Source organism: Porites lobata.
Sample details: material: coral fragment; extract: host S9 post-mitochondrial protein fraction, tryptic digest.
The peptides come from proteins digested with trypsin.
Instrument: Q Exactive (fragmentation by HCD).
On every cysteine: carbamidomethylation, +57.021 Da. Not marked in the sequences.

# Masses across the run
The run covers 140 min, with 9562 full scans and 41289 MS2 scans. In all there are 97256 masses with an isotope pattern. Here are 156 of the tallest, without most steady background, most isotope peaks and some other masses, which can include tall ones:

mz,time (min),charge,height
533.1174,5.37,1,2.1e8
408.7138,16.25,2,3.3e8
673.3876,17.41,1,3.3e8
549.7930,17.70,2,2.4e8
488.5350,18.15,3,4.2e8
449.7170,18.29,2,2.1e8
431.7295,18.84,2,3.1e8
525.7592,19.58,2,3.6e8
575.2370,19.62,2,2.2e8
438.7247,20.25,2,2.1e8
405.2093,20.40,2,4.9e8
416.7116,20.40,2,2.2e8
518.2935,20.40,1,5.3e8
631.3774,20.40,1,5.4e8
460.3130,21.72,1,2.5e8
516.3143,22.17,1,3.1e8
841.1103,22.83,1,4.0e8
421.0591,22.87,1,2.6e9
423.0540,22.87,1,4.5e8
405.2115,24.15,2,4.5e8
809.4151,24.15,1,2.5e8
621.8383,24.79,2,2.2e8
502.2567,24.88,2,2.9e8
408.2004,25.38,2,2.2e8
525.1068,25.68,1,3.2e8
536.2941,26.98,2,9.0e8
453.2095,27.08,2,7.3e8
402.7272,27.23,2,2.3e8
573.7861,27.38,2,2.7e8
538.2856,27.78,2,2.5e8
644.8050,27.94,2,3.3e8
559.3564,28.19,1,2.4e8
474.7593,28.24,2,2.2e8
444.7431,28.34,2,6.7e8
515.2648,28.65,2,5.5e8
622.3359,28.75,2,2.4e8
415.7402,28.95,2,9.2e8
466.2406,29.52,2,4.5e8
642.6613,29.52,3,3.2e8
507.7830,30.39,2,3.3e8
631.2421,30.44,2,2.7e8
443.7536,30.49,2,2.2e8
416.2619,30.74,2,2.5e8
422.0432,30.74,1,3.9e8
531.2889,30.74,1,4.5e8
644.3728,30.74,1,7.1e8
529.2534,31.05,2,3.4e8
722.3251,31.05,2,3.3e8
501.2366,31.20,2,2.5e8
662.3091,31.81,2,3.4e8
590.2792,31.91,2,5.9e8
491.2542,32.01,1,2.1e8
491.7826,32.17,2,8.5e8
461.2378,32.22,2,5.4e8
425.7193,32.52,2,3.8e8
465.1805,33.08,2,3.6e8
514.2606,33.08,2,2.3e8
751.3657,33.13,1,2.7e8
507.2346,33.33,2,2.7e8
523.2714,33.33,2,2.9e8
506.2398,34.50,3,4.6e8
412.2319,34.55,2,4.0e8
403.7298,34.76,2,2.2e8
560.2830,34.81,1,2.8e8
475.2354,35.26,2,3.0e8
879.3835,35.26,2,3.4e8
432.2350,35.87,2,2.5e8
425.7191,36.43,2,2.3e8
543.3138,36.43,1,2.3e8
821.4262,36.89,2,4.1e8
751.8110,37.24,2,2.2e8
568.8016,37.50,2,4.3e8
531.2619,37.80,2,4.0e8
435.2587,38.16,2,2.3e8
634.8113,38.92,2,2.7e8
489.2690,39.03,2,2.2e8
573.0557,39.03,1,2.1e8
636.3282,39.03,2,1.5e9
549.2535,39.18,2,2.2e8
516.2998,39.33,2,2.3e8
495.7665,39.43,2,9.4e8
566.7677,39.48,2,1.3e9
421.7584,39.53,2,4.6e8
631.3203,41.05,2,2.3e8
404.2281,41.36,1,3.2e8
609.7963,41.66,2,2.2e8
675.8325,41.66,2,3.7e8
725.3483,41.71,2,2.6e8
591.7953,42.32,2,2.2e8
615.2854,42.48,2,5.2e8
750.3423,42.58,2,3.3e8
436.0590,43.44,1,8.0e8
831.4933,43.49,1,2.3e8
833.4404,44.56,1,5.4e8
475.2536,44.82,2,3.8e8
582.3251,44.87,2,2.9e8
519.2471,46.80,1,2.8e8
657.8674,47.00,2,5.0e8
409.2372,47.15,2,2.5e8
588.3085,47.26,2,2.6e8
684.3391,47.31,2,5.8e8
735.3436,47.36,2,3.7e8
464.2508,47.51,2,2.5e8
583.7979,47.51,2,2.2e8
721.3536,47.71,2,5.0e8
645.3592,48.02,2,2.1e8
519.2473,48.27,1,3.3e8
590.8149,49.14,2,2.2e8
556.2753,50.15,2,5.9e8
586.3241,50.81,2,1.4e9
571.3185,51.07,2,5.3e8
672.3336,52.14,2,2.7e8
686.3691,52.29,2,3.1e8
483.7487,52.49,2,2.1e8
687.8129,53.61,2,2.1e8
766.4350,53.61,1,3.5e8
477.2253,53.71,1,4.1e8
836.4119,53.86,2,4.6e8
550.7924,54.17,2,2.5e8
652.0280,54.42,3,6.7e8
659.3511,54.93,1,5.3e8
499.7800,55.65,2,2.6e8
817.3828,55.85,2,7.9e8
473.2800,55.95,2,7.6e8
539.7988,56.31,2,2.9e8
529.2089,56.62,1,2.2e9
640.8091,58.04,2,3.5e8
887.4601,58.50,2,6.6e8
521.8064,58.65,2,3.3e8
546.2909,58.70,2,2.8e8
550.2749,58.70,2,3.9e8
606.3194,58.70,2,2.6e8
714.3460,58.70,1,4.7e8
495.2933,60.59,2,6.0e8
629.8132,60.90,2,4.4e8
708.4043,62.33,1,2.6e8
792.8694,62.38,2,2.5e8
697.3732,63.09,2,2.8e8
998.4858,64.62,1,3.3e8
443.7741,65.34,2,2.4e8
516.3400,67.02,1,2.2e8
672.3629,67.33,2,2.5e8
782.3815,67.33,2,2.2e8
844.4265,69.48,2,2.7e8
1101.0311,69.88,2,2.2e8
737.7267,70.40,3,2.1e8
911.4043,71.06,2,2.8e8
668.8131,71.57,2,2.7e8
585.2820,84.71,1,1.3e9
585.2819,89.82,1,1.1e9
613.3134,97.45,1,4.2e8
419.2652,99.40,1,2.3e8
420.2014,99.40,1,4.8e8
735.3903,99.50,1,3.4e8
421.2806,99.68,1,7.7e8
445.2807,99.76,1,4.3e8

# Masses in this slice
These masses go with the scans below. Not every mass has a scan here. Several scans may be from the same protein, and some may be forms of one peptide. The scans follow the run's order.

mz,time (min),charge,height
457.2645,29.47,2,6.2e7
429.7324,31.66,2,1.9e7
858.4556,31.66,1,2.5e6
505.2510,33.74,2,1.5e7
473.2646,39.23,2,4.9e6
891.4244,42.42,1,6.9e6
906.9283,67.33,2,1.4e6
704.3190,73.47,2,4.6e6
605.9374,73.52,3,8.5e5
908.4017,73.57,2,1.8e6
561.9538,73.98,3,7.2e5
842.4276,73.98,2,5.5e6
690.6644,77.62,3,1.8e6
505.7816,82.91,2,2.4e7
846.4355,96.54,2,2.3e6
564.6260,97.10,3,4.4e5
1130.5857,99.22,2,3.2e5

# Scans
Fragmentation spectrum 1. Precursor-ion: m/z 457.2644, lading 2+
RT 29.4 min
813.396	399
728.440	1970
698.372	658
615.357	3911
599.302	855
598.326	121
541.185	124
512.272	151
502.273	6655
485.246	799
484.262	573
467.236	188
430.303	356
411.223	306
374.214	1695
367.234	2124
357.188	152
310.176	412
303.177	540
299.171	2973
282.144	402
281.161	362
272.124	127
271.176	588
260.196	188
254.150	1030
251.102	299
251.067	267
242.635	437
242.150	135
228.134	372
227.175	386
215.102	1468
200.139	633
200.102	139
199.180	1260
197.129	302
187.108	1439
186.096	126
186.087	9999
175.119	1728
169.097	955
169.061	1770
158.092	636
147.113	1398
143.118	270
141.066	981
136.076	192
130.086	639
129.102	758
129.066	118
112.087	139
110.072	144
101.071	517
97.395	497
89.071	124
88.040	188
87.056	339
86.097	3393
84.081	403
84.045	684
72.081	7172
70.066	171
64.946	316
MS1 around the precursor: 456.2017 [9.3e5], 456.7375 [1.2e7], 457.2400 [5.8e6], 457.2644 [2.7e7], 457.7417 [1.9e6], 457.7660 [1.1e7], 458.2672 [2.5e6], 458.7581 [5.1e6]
Fragment matches:
* 175.12 = y1
* 303.18 = y2
* 374.21 = y3
* 502.27 = y4
* 615.36 = y5
* 728.44 = y6
* 186.09 = b2
* 299.17 = b3
* 357.19 = y3-NH3
* 484.26 = y4-H2O
* 485.25 = y4-NH3
* 598.33 = y5-NH3
* 169.06 = b2-NH3
* 281.16 = b3-H2O
* 282.14 = b3-NH3
* 158.09 = a2
* 271.18 = a3
* 199.18 = internal LI-CO
* 200.10 = internal QA
* 200.14 = internal NL-CO
* 227.18 = internal LI
* 228.13 = internal NL
* 242.15 = internal IQ
* 84.05 = Imm-Q-NH3
* 86.10 = Imm-L/I
* 87.06 = Imm-N
* 101.07 = Imm-Q
* 112.09 = Imm-R-NH3
Peptide matches:
1. ANLIQAQR (99%)
From: 6-phosphogluconate dehydrogenase, decarboxylating (PLOB_00028950, A0ABN8NX24)

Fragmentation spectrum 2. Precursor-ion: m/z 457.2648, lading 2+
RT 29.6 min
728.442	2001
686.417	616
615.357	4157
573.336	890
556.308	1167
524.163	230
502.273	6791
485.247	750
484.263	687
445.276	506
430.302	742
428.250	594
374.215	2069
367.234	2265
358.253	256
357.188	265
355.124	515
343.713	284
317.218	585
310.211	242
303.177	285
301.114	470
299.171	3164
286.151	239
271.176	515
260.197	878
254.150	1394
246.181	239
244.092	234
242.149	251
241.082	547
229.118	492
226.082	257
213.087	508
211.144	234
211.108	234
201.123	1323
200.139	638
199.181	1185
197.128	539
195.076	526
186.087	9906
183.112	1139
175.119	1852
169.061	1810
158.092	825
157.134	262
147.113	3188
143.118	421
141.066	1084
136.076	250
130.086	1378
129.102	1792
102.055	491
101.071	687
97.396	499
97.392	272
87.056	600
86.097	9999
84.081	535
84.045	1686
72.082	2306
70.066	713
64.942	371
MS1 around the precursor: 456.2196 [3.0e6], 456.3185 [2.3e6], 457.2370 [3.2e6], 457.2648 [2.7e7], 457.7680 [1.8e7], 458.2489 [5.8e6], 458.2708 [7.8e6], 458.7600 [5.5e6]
The same precursor as scan 1 and at about the same time. Shared peaks include scan 1's b2, b3, y1, y2, y3, y4, y5 and y6.
Fragment matches:
* 175.12 = y1
* 303.18 = y2
* 374.22 = y3
* 502.27 = y4
* 615.36 = y5
* 728.44 = y6
* 186.09 = b2
* 299.17 = b3
* 286.15 = y2-NH3
* 357.19 = y3-NH3
* 484.26 = y4-H2O
* 485.25 = y4-NH3
* 169.06 = b2-NH3
* 158.09 = a2
* 271.18 = a3
* 242.15 = internal IQ
* 84.05 = Imm-Q-NH3
* 86.10 = Imm-L/I
* 87.06 = Imm-N
* 101.07 = Imm-Q
Peptide matches:
1. ANLIQAQR (99%)
From: 6-phosphogluconate dehydrogenase, decarboxylating (PLOB_00028950, A0ABN8NX24)

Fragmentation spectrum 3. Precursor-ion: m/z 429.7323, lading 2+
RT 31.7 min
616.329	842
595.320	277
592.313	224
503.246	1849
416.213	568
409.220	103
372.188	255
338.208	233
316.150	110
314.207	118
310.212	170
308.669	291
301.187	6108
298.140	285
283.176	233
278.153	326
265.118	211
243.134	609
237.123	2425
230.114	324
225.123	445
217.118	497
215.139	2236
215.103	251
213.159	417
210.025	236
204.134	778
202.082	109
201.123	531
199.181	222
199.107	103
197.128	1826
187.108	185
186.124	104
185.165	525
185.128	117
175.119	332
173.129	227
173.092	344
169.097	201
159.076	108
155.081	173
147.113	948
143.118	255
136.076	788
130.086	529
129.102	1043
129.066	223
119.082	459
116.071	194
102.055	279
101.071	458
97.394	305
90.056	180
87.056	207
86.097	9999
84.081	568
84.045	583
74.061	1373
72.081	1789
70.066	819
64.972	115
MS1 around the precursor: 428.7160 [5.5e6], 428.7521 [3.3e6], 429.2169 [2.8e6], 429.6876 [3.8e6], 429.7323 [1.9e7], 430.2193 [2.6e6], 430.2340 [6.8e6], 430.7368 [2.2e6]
Fragment matches:
* 147.11 = y1
* 204.13 = y2
* 301.19 = y3
* 416.21 = y4
* 503.25 = y5
* 616.33 = y6
* 308.67 = y6 2+
* 243.13 = b2
* 129.10 = y1-H2O
* 130.09 = y1-NH3
* 186.12 = y2-H2O
* 187.11 = y2-NH3
* 283.18 = y3-H2O
* 225.12 = b2-H2O
* 338.21 = b3-H2O
* 102.06 = a1
* 215.14 = a2
* 155.08 = internal PG
* 173.13 = internal LS-CO
* 201.12 = internal LS
* 298.14 = internal LSD-H2O
* 314.21 = internal LLS
* 316.15 = internal LSD
* 70.07 = Imm-P
* 84.05 = Imm-E-H2O
* 84.08 = Imm-K-NH3
* 86.10 = Imm-L/I
Peptide matches:
1. ELLSDPGK (99%)
From: 6-phosphogluconate dehydrogenase, decarboxylating (PLOB_00028950, A0ABN8NX24)

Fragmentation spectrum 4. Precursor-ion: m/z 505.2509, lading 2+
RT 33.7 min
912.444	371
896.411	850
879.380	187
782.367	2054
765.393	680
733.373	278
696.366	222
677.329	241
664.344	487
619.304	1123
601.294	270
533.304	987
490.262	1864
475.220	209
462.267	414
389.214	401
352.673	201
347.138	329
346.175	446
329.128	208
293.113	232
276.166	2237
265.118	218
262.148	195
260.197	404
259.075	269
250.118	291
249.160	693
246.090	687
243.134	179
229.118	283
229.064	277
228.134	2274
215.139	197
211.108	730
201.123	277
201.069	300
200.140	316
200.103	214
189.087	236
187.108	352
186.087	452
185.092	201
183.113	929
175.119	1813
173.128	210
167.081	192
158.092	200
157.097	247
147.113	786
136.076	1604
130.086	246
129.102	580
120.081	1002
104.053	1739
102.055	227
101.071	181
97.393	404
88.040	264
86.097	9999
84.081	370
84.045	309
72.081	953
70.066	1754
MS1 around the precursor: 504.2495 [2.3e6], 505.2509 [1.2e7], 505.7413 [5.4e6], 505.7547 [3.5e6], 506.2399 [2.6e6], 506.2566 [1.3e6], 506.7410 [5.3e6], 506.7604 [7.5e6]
Fragment matches:
* 175.12 = y1
* 389.21 = y3
* 490.26 = y4
* 619.30 = y5
* 782.37 = y6
* 896.41 = y7
* 228.13 = b2
* 158.09 = y1-NH3
* 601.29 = y5-H2O
* 879.38 = y7-NH3
* 211.11 = b2-NH3
* 200.14 = a2
* 173.13 = internal TV-CO
* 183.11 = internal TV-H2O
* 201.12 = internal TV
* 265.12 = internal YE-CO
* 293.11 = internal YE
* 72.08 = Imm-V
* 84.05 = Imm-E-H2O
* 86.10 = Imm-L/I
* 88.04 = Imm-D
* 102.06 = Imm-E
* 136.08 = Imm-Y
Peptide matches:
1. INYETVDR (99%)
From: G domain-containing protein (PLOB_00012388, A0ABN8NI62)

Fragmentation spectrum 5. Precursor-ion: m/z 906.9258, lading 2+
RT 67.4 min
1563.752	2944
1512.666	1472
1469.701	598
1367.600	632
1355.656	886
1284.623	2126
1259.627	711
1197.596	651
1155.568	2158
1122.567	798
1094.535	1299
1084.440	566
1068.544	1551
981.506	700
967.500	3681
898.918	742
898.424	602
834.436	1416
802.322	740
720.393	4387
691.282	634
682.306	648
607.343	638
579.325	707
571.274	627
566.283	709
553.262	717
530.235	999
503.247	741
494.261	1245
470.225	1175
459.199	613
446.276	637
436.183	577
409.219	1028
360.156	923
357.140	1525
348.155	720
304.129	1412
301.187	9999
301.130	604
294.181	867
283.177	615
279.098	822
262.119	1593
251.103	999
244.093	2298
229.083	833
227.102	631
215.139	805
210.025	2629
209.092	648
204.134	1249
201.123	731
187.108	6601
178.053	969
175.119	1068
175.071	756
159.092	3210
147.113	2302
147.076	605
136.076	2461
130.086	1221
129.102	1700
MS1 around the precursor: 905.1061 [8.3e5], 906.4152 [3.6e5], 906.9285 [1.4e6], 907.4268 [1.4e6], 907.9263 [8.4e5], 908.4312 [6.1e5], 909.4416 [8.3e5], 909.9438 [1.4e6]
Against scan 3, this peptide measures about 954.39 Da heavier. Shared peaks include that scan's y1, y2, y3 and y5.
Fragment matches:
* 147.11 = y1
* 204.13 = y2
* 301.19 = y3
* 503.25 = y5
* 1122.57 = y10
* 1259.63 = y11
* 279.10 = b2
* 691.28 = b6
* 1084.44 = b9
* 1512.67 = b13
* 129.10 = y1-H2O
* 130.09 = y1-NH3
* 187.11 = y2-NH3
* 283.18 = y3-H2O
* 251.10 = a2
* 357.14 = internal SDPG
* 136.08 = Imm-Y
Peptide matches:
1. DYFGAHTYELLSDPGK (99%)
From: 6-phosphogluconate dehydrogenase, decarboxylating (PLOB_00028950, A0ABN8NX24)

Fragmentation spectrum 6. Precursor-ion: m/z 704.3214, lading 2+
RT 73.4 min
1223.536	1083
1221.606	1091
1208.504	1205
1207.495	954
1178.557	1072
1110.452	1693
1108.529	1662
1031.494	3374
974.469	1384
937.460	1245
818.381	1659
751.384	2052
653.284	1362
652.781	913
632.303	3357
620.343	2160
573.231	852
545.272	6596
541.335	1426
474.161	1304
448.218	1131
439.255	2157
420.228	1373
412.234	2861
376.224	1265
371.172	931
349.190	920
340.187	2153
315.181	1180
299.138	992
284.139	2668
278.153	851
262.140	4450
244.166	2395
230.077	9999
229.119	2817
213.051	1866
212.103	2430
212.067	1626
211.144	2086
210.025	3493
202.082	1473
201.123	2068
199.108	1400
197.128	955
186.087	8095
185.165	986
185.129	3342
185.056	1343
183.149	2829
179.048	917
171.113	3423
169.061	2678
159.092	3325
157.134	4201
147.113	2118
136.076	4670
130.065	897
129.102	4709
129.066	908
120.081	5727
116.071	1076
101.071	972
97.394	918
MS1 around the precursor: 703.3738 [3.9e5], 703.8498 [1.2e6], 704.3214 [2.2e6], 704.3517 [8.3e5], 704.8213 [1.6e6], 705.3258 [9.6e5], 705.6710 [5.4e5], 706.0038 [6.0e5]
Fragment matches: none
Peptide matches: unassigned

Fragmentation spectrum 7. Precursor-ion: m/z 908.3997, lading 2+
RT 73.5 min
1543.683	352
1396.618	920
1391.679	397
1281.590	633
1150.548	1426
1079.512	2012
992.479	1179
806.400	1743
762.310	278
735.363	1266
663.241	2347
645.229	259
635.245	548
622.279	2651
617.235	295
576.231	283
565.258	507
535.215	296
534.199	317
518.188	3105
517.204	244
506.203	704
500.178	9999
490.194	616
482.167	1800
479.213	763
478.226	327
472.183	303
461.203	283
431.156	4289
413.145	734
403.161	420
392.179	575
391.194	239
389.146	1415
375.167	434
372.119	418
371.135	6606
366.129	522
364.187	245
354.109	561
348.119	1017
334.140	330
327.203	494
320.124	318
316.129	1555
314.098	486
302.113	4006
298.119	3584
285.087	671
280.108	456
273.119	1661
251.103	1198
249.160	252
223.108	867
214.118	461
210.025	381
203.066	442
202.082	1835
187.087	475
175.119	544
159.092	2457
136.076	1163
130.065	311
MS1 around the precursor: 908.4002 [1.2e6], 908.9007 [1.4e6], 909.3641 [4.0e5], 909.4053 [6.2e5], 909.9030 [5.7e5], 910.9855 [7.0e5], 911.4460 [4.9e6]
Fragment matches:
* 175.12 = y1
* 391.19 = y3
* 478.23 = y4
* 565.26 = y5
* 622.28 = y6
* 735.36 = y7
* 806.40 = y8
* 992.48 = y9
* 1079.51 = y10
* 1150.55 = y11
* 1281.59 = y12
* 1396.62 = y13
* 1543.68 = y14
* 202.08 = b2
* 273.12 = b3
* 535.22 = b5
* 461.20 = y4-NH3
* 403.16 = b4-NH3
* 517.20 = b5-H2O
* 518.19 = b5-NH3
* 334.14 = internal AFD
* 159.09 = Imm-W
Peptide matches:
1. SNAFDMASWAIGSSSER (99%)
From: a variant or close relative of G domain-containing protein (PLOB_00012388, A0ABN8NI62)

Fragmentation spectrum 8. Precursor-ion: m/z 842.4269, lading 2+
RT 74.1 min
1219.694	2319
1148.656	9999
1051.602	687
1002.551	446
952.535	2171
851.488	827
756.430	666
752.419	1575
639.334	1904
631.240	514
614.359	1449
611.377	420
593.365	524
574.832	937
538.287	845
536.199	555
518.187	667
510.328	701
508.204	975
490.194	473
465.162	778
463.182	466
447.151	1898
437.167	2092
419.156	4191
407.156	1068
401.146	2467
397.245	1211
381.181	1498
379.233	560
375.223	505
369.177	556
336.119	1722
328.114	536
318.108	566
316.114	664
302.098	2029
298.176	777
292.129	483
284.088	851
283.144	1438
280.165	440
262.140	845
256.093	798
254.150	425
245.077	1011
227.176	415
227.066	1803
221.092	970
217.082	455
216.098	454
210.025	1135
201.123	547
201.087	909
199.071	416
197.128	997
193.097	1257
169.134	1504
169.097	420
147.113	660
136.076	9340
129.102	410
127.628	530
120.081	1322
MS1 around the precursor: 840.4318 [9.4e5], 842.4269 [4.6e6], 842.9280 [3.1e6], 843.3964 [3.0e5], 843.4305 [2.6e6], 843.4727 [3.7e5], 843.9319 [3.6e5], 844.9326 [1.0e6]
Fragment matches:
* 147.11 = y1
* 262.14 = y2
* 375.22 = y3
* 538.29 = y4
* 639.33 = y5
* 752.42 = y6
* 851.49 = y7
* 952.54 = y8
* 1051.60 = y9
* 1148.66 = y10
* 574.83 = y10 2+
* 1219.69 = y11
* 245.08 = b2
* 302.10 = b3
* 465.16 = b4
* 536.20 = b5
* 129.10 = y1-H2O
* 227.07 = b2-H2O
* 284.09 = b3-H2O
* 447.15 = b4-H2O
* 518.19 = b5-H2O
* 217.08 = a2
* 437.17 = a4
* 508.20 = a5
* 169.10 = internal AP
* 169.13 = internal PV-CO
* 193.10 = internal GY-CO
* 197.13 = internal PV
* 201.12 = internal VT
* 221.09 = internal GY
* 280.17 = internal PVT-H2O
* 292.13 = internal GYA
* 298.18 = internal PVT
* 336.12 = internal DGY
* 397.25 = internal PVTV
* 407.16 = internal DGYA
* 510.33 = internal PVTVI
* 611.38 = internal PVTVIT
* 136.08 = Imm-Y
Peptide matches:
1. EDGYAPVTVITYLDK (99%)
From: G domain-containing protein (PLOB_00012388, A0ABN8NI62)

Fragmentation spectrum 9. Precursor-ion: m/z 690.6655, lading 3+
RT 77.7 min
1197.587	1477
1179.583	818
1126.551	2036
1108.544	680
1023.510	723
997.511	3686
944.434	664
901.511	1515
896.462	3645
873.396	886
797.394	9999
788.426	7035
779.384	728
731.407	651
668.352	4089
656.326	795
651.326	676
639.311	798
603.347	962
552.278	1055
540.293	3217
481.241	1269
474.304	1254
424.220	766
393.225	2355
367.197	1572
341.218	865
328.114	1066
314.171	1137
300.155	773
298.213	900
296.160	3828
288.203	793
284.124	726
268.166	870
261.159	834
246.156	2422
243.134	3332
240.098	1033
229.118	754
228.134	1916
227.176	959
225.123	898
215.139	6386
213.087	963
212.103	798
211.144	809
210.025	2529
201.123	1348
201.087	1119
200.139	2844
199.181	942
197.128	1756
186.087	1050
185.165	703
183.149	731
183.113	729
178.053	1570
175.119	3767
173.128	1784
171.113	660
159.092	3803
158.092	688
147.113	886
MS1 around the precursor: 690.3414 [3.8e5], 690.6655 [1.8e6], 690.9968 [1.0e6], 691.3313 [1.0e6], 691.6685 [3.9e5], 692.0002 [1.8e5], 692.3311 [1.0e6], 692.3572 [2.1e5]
Fragment matches:
* 175.12 = y1
* 246.16 = y2
* 393.23 = y3
* 540.29 = y4
* 668.35 = y5
* 797.39 = y6
* 896.46 = y7
* 997.51 = y8
* 1126.55 = y9
* 1197.59 = y10
* 243.13 = b2
* 314.17 = b3
* 873.40 = b10
* 944.43 = b11
* 158.09 = y1-NH3
* 651.33 = y5-NH3
* 779.38 = y6-H2O
* 1108.54 = y9-H2O
* 1179.58 = y10-H2O
* 225.12 = b2-H2O
* 296.16 = b3-H2O
* 367.20 = b4-H2O
* 424.22 = b5-H2O
* 481.24 = b6-H2O
* 552.28 = b7-H2O
* 639.31 = b8-H2O
* 215.14 = a2
* 173.13 = internal TV-CO
* 183.11 = internal TV-H2O
* 186.09 = internal AGG
* 201.09 = internal EA
* 201.12 = internal TV
* 229.12 = internal VE
Peptide matches:
1. EIAAGGASSEAETVEQFFAR (99%)
From: G domain-containing protein (PLOB_00012388, A0ABN8NI62)
Another precursor seems to contribute: NILEGEPDDWLGQESVLR, 3+, precursor 690.68. Ions: b2 228.13, y2 288.20, b3 341.22, y4 474.30, y5 603.35, b6 656.33, y6 731.41, y7 788.43, y8 901.51

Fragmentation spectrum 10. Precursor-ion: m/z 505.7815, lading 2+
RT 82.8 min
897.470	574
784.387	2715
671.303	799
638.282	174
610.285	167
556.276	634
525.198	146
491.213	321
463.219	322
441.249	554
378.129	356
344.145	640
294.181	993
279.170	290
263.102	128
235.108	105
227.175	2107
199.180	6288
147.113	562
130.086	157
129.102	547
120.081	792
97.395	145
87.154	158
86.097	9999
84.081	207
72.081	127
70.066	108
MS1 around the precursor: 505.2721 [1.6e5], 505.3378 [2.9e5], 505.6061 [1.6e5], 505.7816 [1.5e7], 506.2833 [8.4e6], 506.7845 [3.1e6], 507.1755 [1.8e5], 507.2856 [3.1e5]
Fragment matches:
* 147.11 = y1
* 294.18 = y2
* 441.25 = y3
* 556.28 = y4
* 671.30 = y5
* 784.39 = y6
* 897.47 = y7
* 227.18 = b2
* 129.10 = y1-H2O
* 130.09 = y1-NH3
* 199.18 = a2
* 235.11 = internal DF-CO
* 263.10 = internal DF
* 344.15 = internal LDD
* 378.13 = internal DDF
* 491.21 = internal LDDF
* 525.20 = internal DDFF
* 84.08 = Imm-K-NH3
* 86.10 = Imm-L/I
* 120.08 = Imm-F
Peptide matches:
1. LLLDDFFK (99%)
From: 6-phosphogluconate dehydrogenase, decarboxylating (PLOB_00028950, A0ABN8NX24)

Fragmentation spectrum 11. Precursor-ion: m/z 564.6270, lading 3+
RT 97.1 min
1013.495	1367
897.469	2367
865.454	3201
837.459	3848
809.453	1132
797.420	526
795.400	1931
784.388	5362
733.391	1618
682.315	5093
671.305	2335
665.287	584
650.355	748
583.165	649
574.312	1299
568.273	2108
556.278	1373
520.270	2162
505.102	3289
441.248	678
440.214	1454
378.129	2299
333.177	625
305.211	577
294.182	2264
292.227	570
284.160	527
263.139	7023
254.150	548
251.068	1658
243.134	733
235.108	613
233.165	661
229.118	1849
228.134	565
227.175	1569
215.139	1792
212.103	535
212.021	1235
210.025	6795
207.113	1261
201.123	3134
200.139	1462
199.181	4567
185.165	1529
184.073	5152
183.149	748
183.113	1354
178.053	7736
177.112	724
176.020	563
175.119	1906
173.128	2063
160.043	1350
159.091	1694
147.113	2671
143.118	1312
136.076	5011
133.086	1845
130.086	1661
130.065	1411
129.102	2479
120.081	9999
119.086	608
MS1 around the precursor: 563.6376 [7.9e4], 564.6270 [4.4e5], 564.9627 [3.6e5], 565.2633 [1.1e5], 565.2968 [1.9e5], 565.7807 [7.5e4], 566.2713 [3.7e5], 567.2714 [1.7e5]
Against scan 10, this peptide measures about 681.31 Da heavier. The peaks in common include that scan's y1, y2, y3, y4, y5, y6 and y7.
Fragment matches:
* 147.11 = y1
* 294.18 = y2
* 441.25 = y3
* 556.28 = y4
* 671.31 = y5
* 784.39 = y6
* 897.47 = y7
* 212.10 = b2
* 440.21 = b4
* 568.27 = b5
* 682.32 = b6
* 795.40 = b7
* 129.10 = y1-H2O
* 130.09 = y1-NH3
* 665.29 = b6-NH3
* 378.13 = internal DDF
* 120.08 = Imm-F
Peptide matches:
1. NPDLQNLLLDDFFK (99%)
From: 6-phosphogluconate dehydrogenase, decarboxylating (PLOB_00028950, A0ABN8NX24)

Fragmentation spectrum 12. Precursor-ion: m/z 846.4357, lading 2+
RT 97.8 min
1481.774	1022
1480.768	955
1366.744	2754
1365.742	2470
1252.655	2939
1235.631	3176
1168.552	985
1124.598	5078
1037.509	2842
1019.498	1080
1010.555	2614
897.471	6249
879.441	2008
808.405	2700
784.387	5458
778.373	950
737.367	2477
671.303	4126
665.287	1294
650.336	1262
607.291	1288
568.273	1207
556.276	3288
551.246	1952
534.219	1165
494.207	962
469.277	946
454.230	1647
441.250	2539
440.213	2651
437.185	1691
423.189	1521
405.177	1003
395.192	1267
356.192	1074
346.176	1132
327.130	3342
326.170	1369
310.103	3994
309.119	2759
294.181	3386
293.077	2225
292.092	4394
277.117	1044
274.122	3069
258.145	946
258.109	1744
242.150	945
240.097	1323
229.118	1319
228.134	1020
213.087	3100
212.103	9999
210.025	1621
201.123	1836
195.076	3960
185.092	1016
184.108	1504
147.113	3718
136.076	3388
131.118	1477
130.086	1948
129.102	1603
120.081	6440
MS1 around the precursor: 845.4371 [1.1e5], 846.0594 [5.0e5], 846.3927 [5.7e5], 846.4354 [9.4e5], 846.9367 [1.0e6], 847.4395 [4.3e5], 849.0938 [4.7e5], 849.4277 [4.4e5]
Same neutral mass as scan 11, at another charge. The peaks in common include that scan's b5, y1, y2, y3, y4, y5, y6 and y7.
Fragment matches:
* 147.11 = y1
* 294.18 = y2
* 441.25 = y3
* 556.28 = y4
* 671.30 = y5
* 784.39 = y6
* 897.47 = y7
* 1010.56 = y8
* 1124.60 = y9
* 1252.66 = y10
* 1365.74 = y11
* 1480.77 = y12
* 212.10 = b2
* 327.13 = b3
* 440.21 = b4
* 568.27 = b5
* 129.10 = y1-H2O
* 130.09 = y1-NH3
* 1235.63 = y10-NH3
* 195.08 = b2-NH3
* 309.12 = b3-H2O
* 310.10 = b3-NH3
* 423.19 = b4-NH3
* 551.25 = b5-NH3
* 665.29 = b6-NH3
* 778.37 = b7-NH3
* 184.11 = a2
* 185.09 = internal PD-CO
* 201.12 = internal DL-CO
* 213.09 = internal PD
* 228.13 = internal NL
* 229.12 = internal DL
* 242.15 = internal LQ
* 326.17 = internal PDL
* 356.19 = internal LQN
* 454.23 = internal PDLQ
* 469.28 = internal LQNL
* 120.08 = Imm-F
* 1366.74 = y11 13C
* 1481.77 = y12 13C
Peptide matches:
1. NPDLQNLLLDDFFK (99%)
From: 6-phosphogluconate dehydrogenase, decarboxylating (PLOB_00028950, A0ABN8NX24)
Another precursor seems to contribute: LCYVALDFEQEMGTAASSSSLEK, 3+, precursor 846.06. Ions: b2 274.12, b3 437.19, b5 607.29, y6 650.34, y7 737.37, y8 808.41, y9 879.44, y11 1037.51, y12 1168.55

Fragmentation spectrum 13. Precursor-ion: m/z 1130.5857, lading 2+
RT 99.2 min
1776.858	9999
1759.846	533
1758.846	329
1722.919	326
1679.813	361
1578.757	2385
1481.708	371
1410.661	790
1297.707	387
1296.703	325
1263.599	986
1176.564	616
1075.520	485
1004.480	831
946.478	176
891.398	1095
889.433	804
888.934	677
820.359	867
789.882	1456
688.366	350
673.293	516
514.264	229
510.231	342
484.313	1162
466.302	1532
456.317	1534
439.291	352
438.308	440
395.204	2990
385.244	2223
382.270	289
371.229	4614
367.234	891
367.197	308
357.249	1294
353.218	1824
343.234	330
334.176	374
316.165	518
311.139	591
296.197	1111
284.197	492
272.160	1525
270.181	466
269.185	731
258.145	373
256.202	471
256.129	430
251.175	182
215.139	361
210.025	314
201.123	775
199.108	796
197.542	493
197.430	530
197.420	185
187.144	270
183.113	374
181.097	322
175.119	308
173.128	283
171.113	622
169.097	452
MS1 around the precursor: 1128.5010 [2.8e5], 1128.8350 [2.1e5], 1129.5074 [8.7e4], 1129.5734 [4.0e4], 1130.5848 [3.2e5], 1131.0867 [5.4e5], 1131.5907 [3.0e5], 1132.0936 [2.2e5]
Fragment matches:
* 175.12 = y1
* 395.20 = y3
* 510.23 = y4
* 673.29 = y5
* 820.36 = y6
* 891.40 = y7
* 1004.48 = y8
* 1075.52 = y9
* 1176.56 = y10
* 1263.60 = y11
* 1410.66 = y12
* 1481.71 = y13
* 1578.76 = y14
* 789.88 = y14 2+
* 1679.81 = y15
* 1776.86 = y16
* 888.93 = y16 2+
* 201.12 = b2
* 371.23 = b4
* 484.31 = b5
* 1758.85 = y16-H2O
* 1759.85 = y16-NH3
* 183.11 = b2-H2O
* 296.20 = b3-H2O
* 353.22 = b4-H2O
* 466.30 = b5-H2O
* 173.13 = a2
* 343.23 = a4
* 456.32 = a5
* 169.10 = internal PA
* 171.11 = internal LG
* 181.10 = internal PT-H2O
* 187.14 = internal TL-CO
* 199.11 = internal PT
* 215.14 = internal TL
* 272.16 = internal TLG
* 284.20 = internal LGI
* 311.14 = internal FY
* 316.17 = internal PAF
* 367.20 = internal PTPA
* 385.24 = internal TLGI
* 514.26 = internal PTPAF
* 889.43 = y16 2+ 13C
Peptide matches:
1. VTLGIPTPAFSTALAFYDGYR (99%)
From: 6-phosphogluconate dehydrogenase, decarboxylating (PLOB_00028950, A0ABN8NX24)

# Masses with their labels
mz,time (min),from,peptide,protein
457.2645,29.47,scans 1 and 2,ANLIQAQR,"6-phosphogluconate dehydrogenase, decarboxylating (A0ABN8NX24)"
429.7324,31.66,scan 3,ELLSDPGK,"6-phosphogluconate dehydrogenase, decarboxylating (A0ABN8NX24)"
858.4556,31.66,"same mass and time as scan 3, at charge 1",ELLSDPGK,"6-phosphogluconate dehydrogenase, decarboxylating (A0ABN8NX24)"
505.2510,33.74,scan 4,INYETVDR,G domain-containing protein (A0ABN8NI62)
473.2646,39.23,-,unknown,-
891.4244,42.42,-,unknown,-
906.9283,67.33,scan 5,DYFGAHTYELLSDPGK,"6-phosphogluconate dehydrogenase, decarboxylating (A0ABN8NX24)"
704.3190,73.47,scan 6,unknown,-
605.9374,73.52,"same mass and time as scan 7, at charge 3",SNAFDMASWAIGSSSER,a variant or close relative of G domain-containing protein (A0ABN8NI62)
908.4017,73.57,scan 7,SNAFDMASWAIGSSSER,a variant or close relative of G domain-containing protein (A0ABN8NI62)
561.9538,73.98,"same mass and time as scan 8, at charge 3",EDGYAPVTVITYLDK,G domain-containing protein (A0ABN8NI62)
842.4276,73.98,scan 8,EDGYAPVTVITYLDK,G domain-containing protein (A0ABN8NI62)
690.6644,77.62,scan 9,EIAAGGASSEAETVEQFFAR,G domain-containing protein (A0ABN8NI62)
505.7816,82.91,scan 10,LLLDDFFK,"6-phosphogluconate dehydrogenase, decarboxylating (A0ABN8NX24)"
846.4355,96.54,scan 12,NPDLQNLLLDDFFK,"6-phosphogluconate dehydrogenase, decarboxylating (A0ABN8NX24)"
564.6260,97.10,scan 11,NPDLQNLLLDDFFK,"6-phosphogluconate dehydrogenase, decarboxylating (A0ABN8NX24)"
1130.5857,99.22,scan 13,VTLGIPTPAFSTALAFYDGYR,"6-phosphogluconate dehydrogenase, decarboxylating (A0ABN8NX24)"

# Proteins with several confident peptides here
- Scans 1, 2, 3, 5, 10, 11, 12 and 13: 6 peptides of 6-phosphogluconate dehydrogenase, decarboxylating (PLOB_00028950, A0ABN8NX24). These scans cover residues 420-433, 451-471 and 477-500 of its 784 residues.
- Scans 4, 7, 8 and 9: 4 peptides of G domain-containing protein (PLOB_00012388, A0ABN8NI62) or of its close relatives.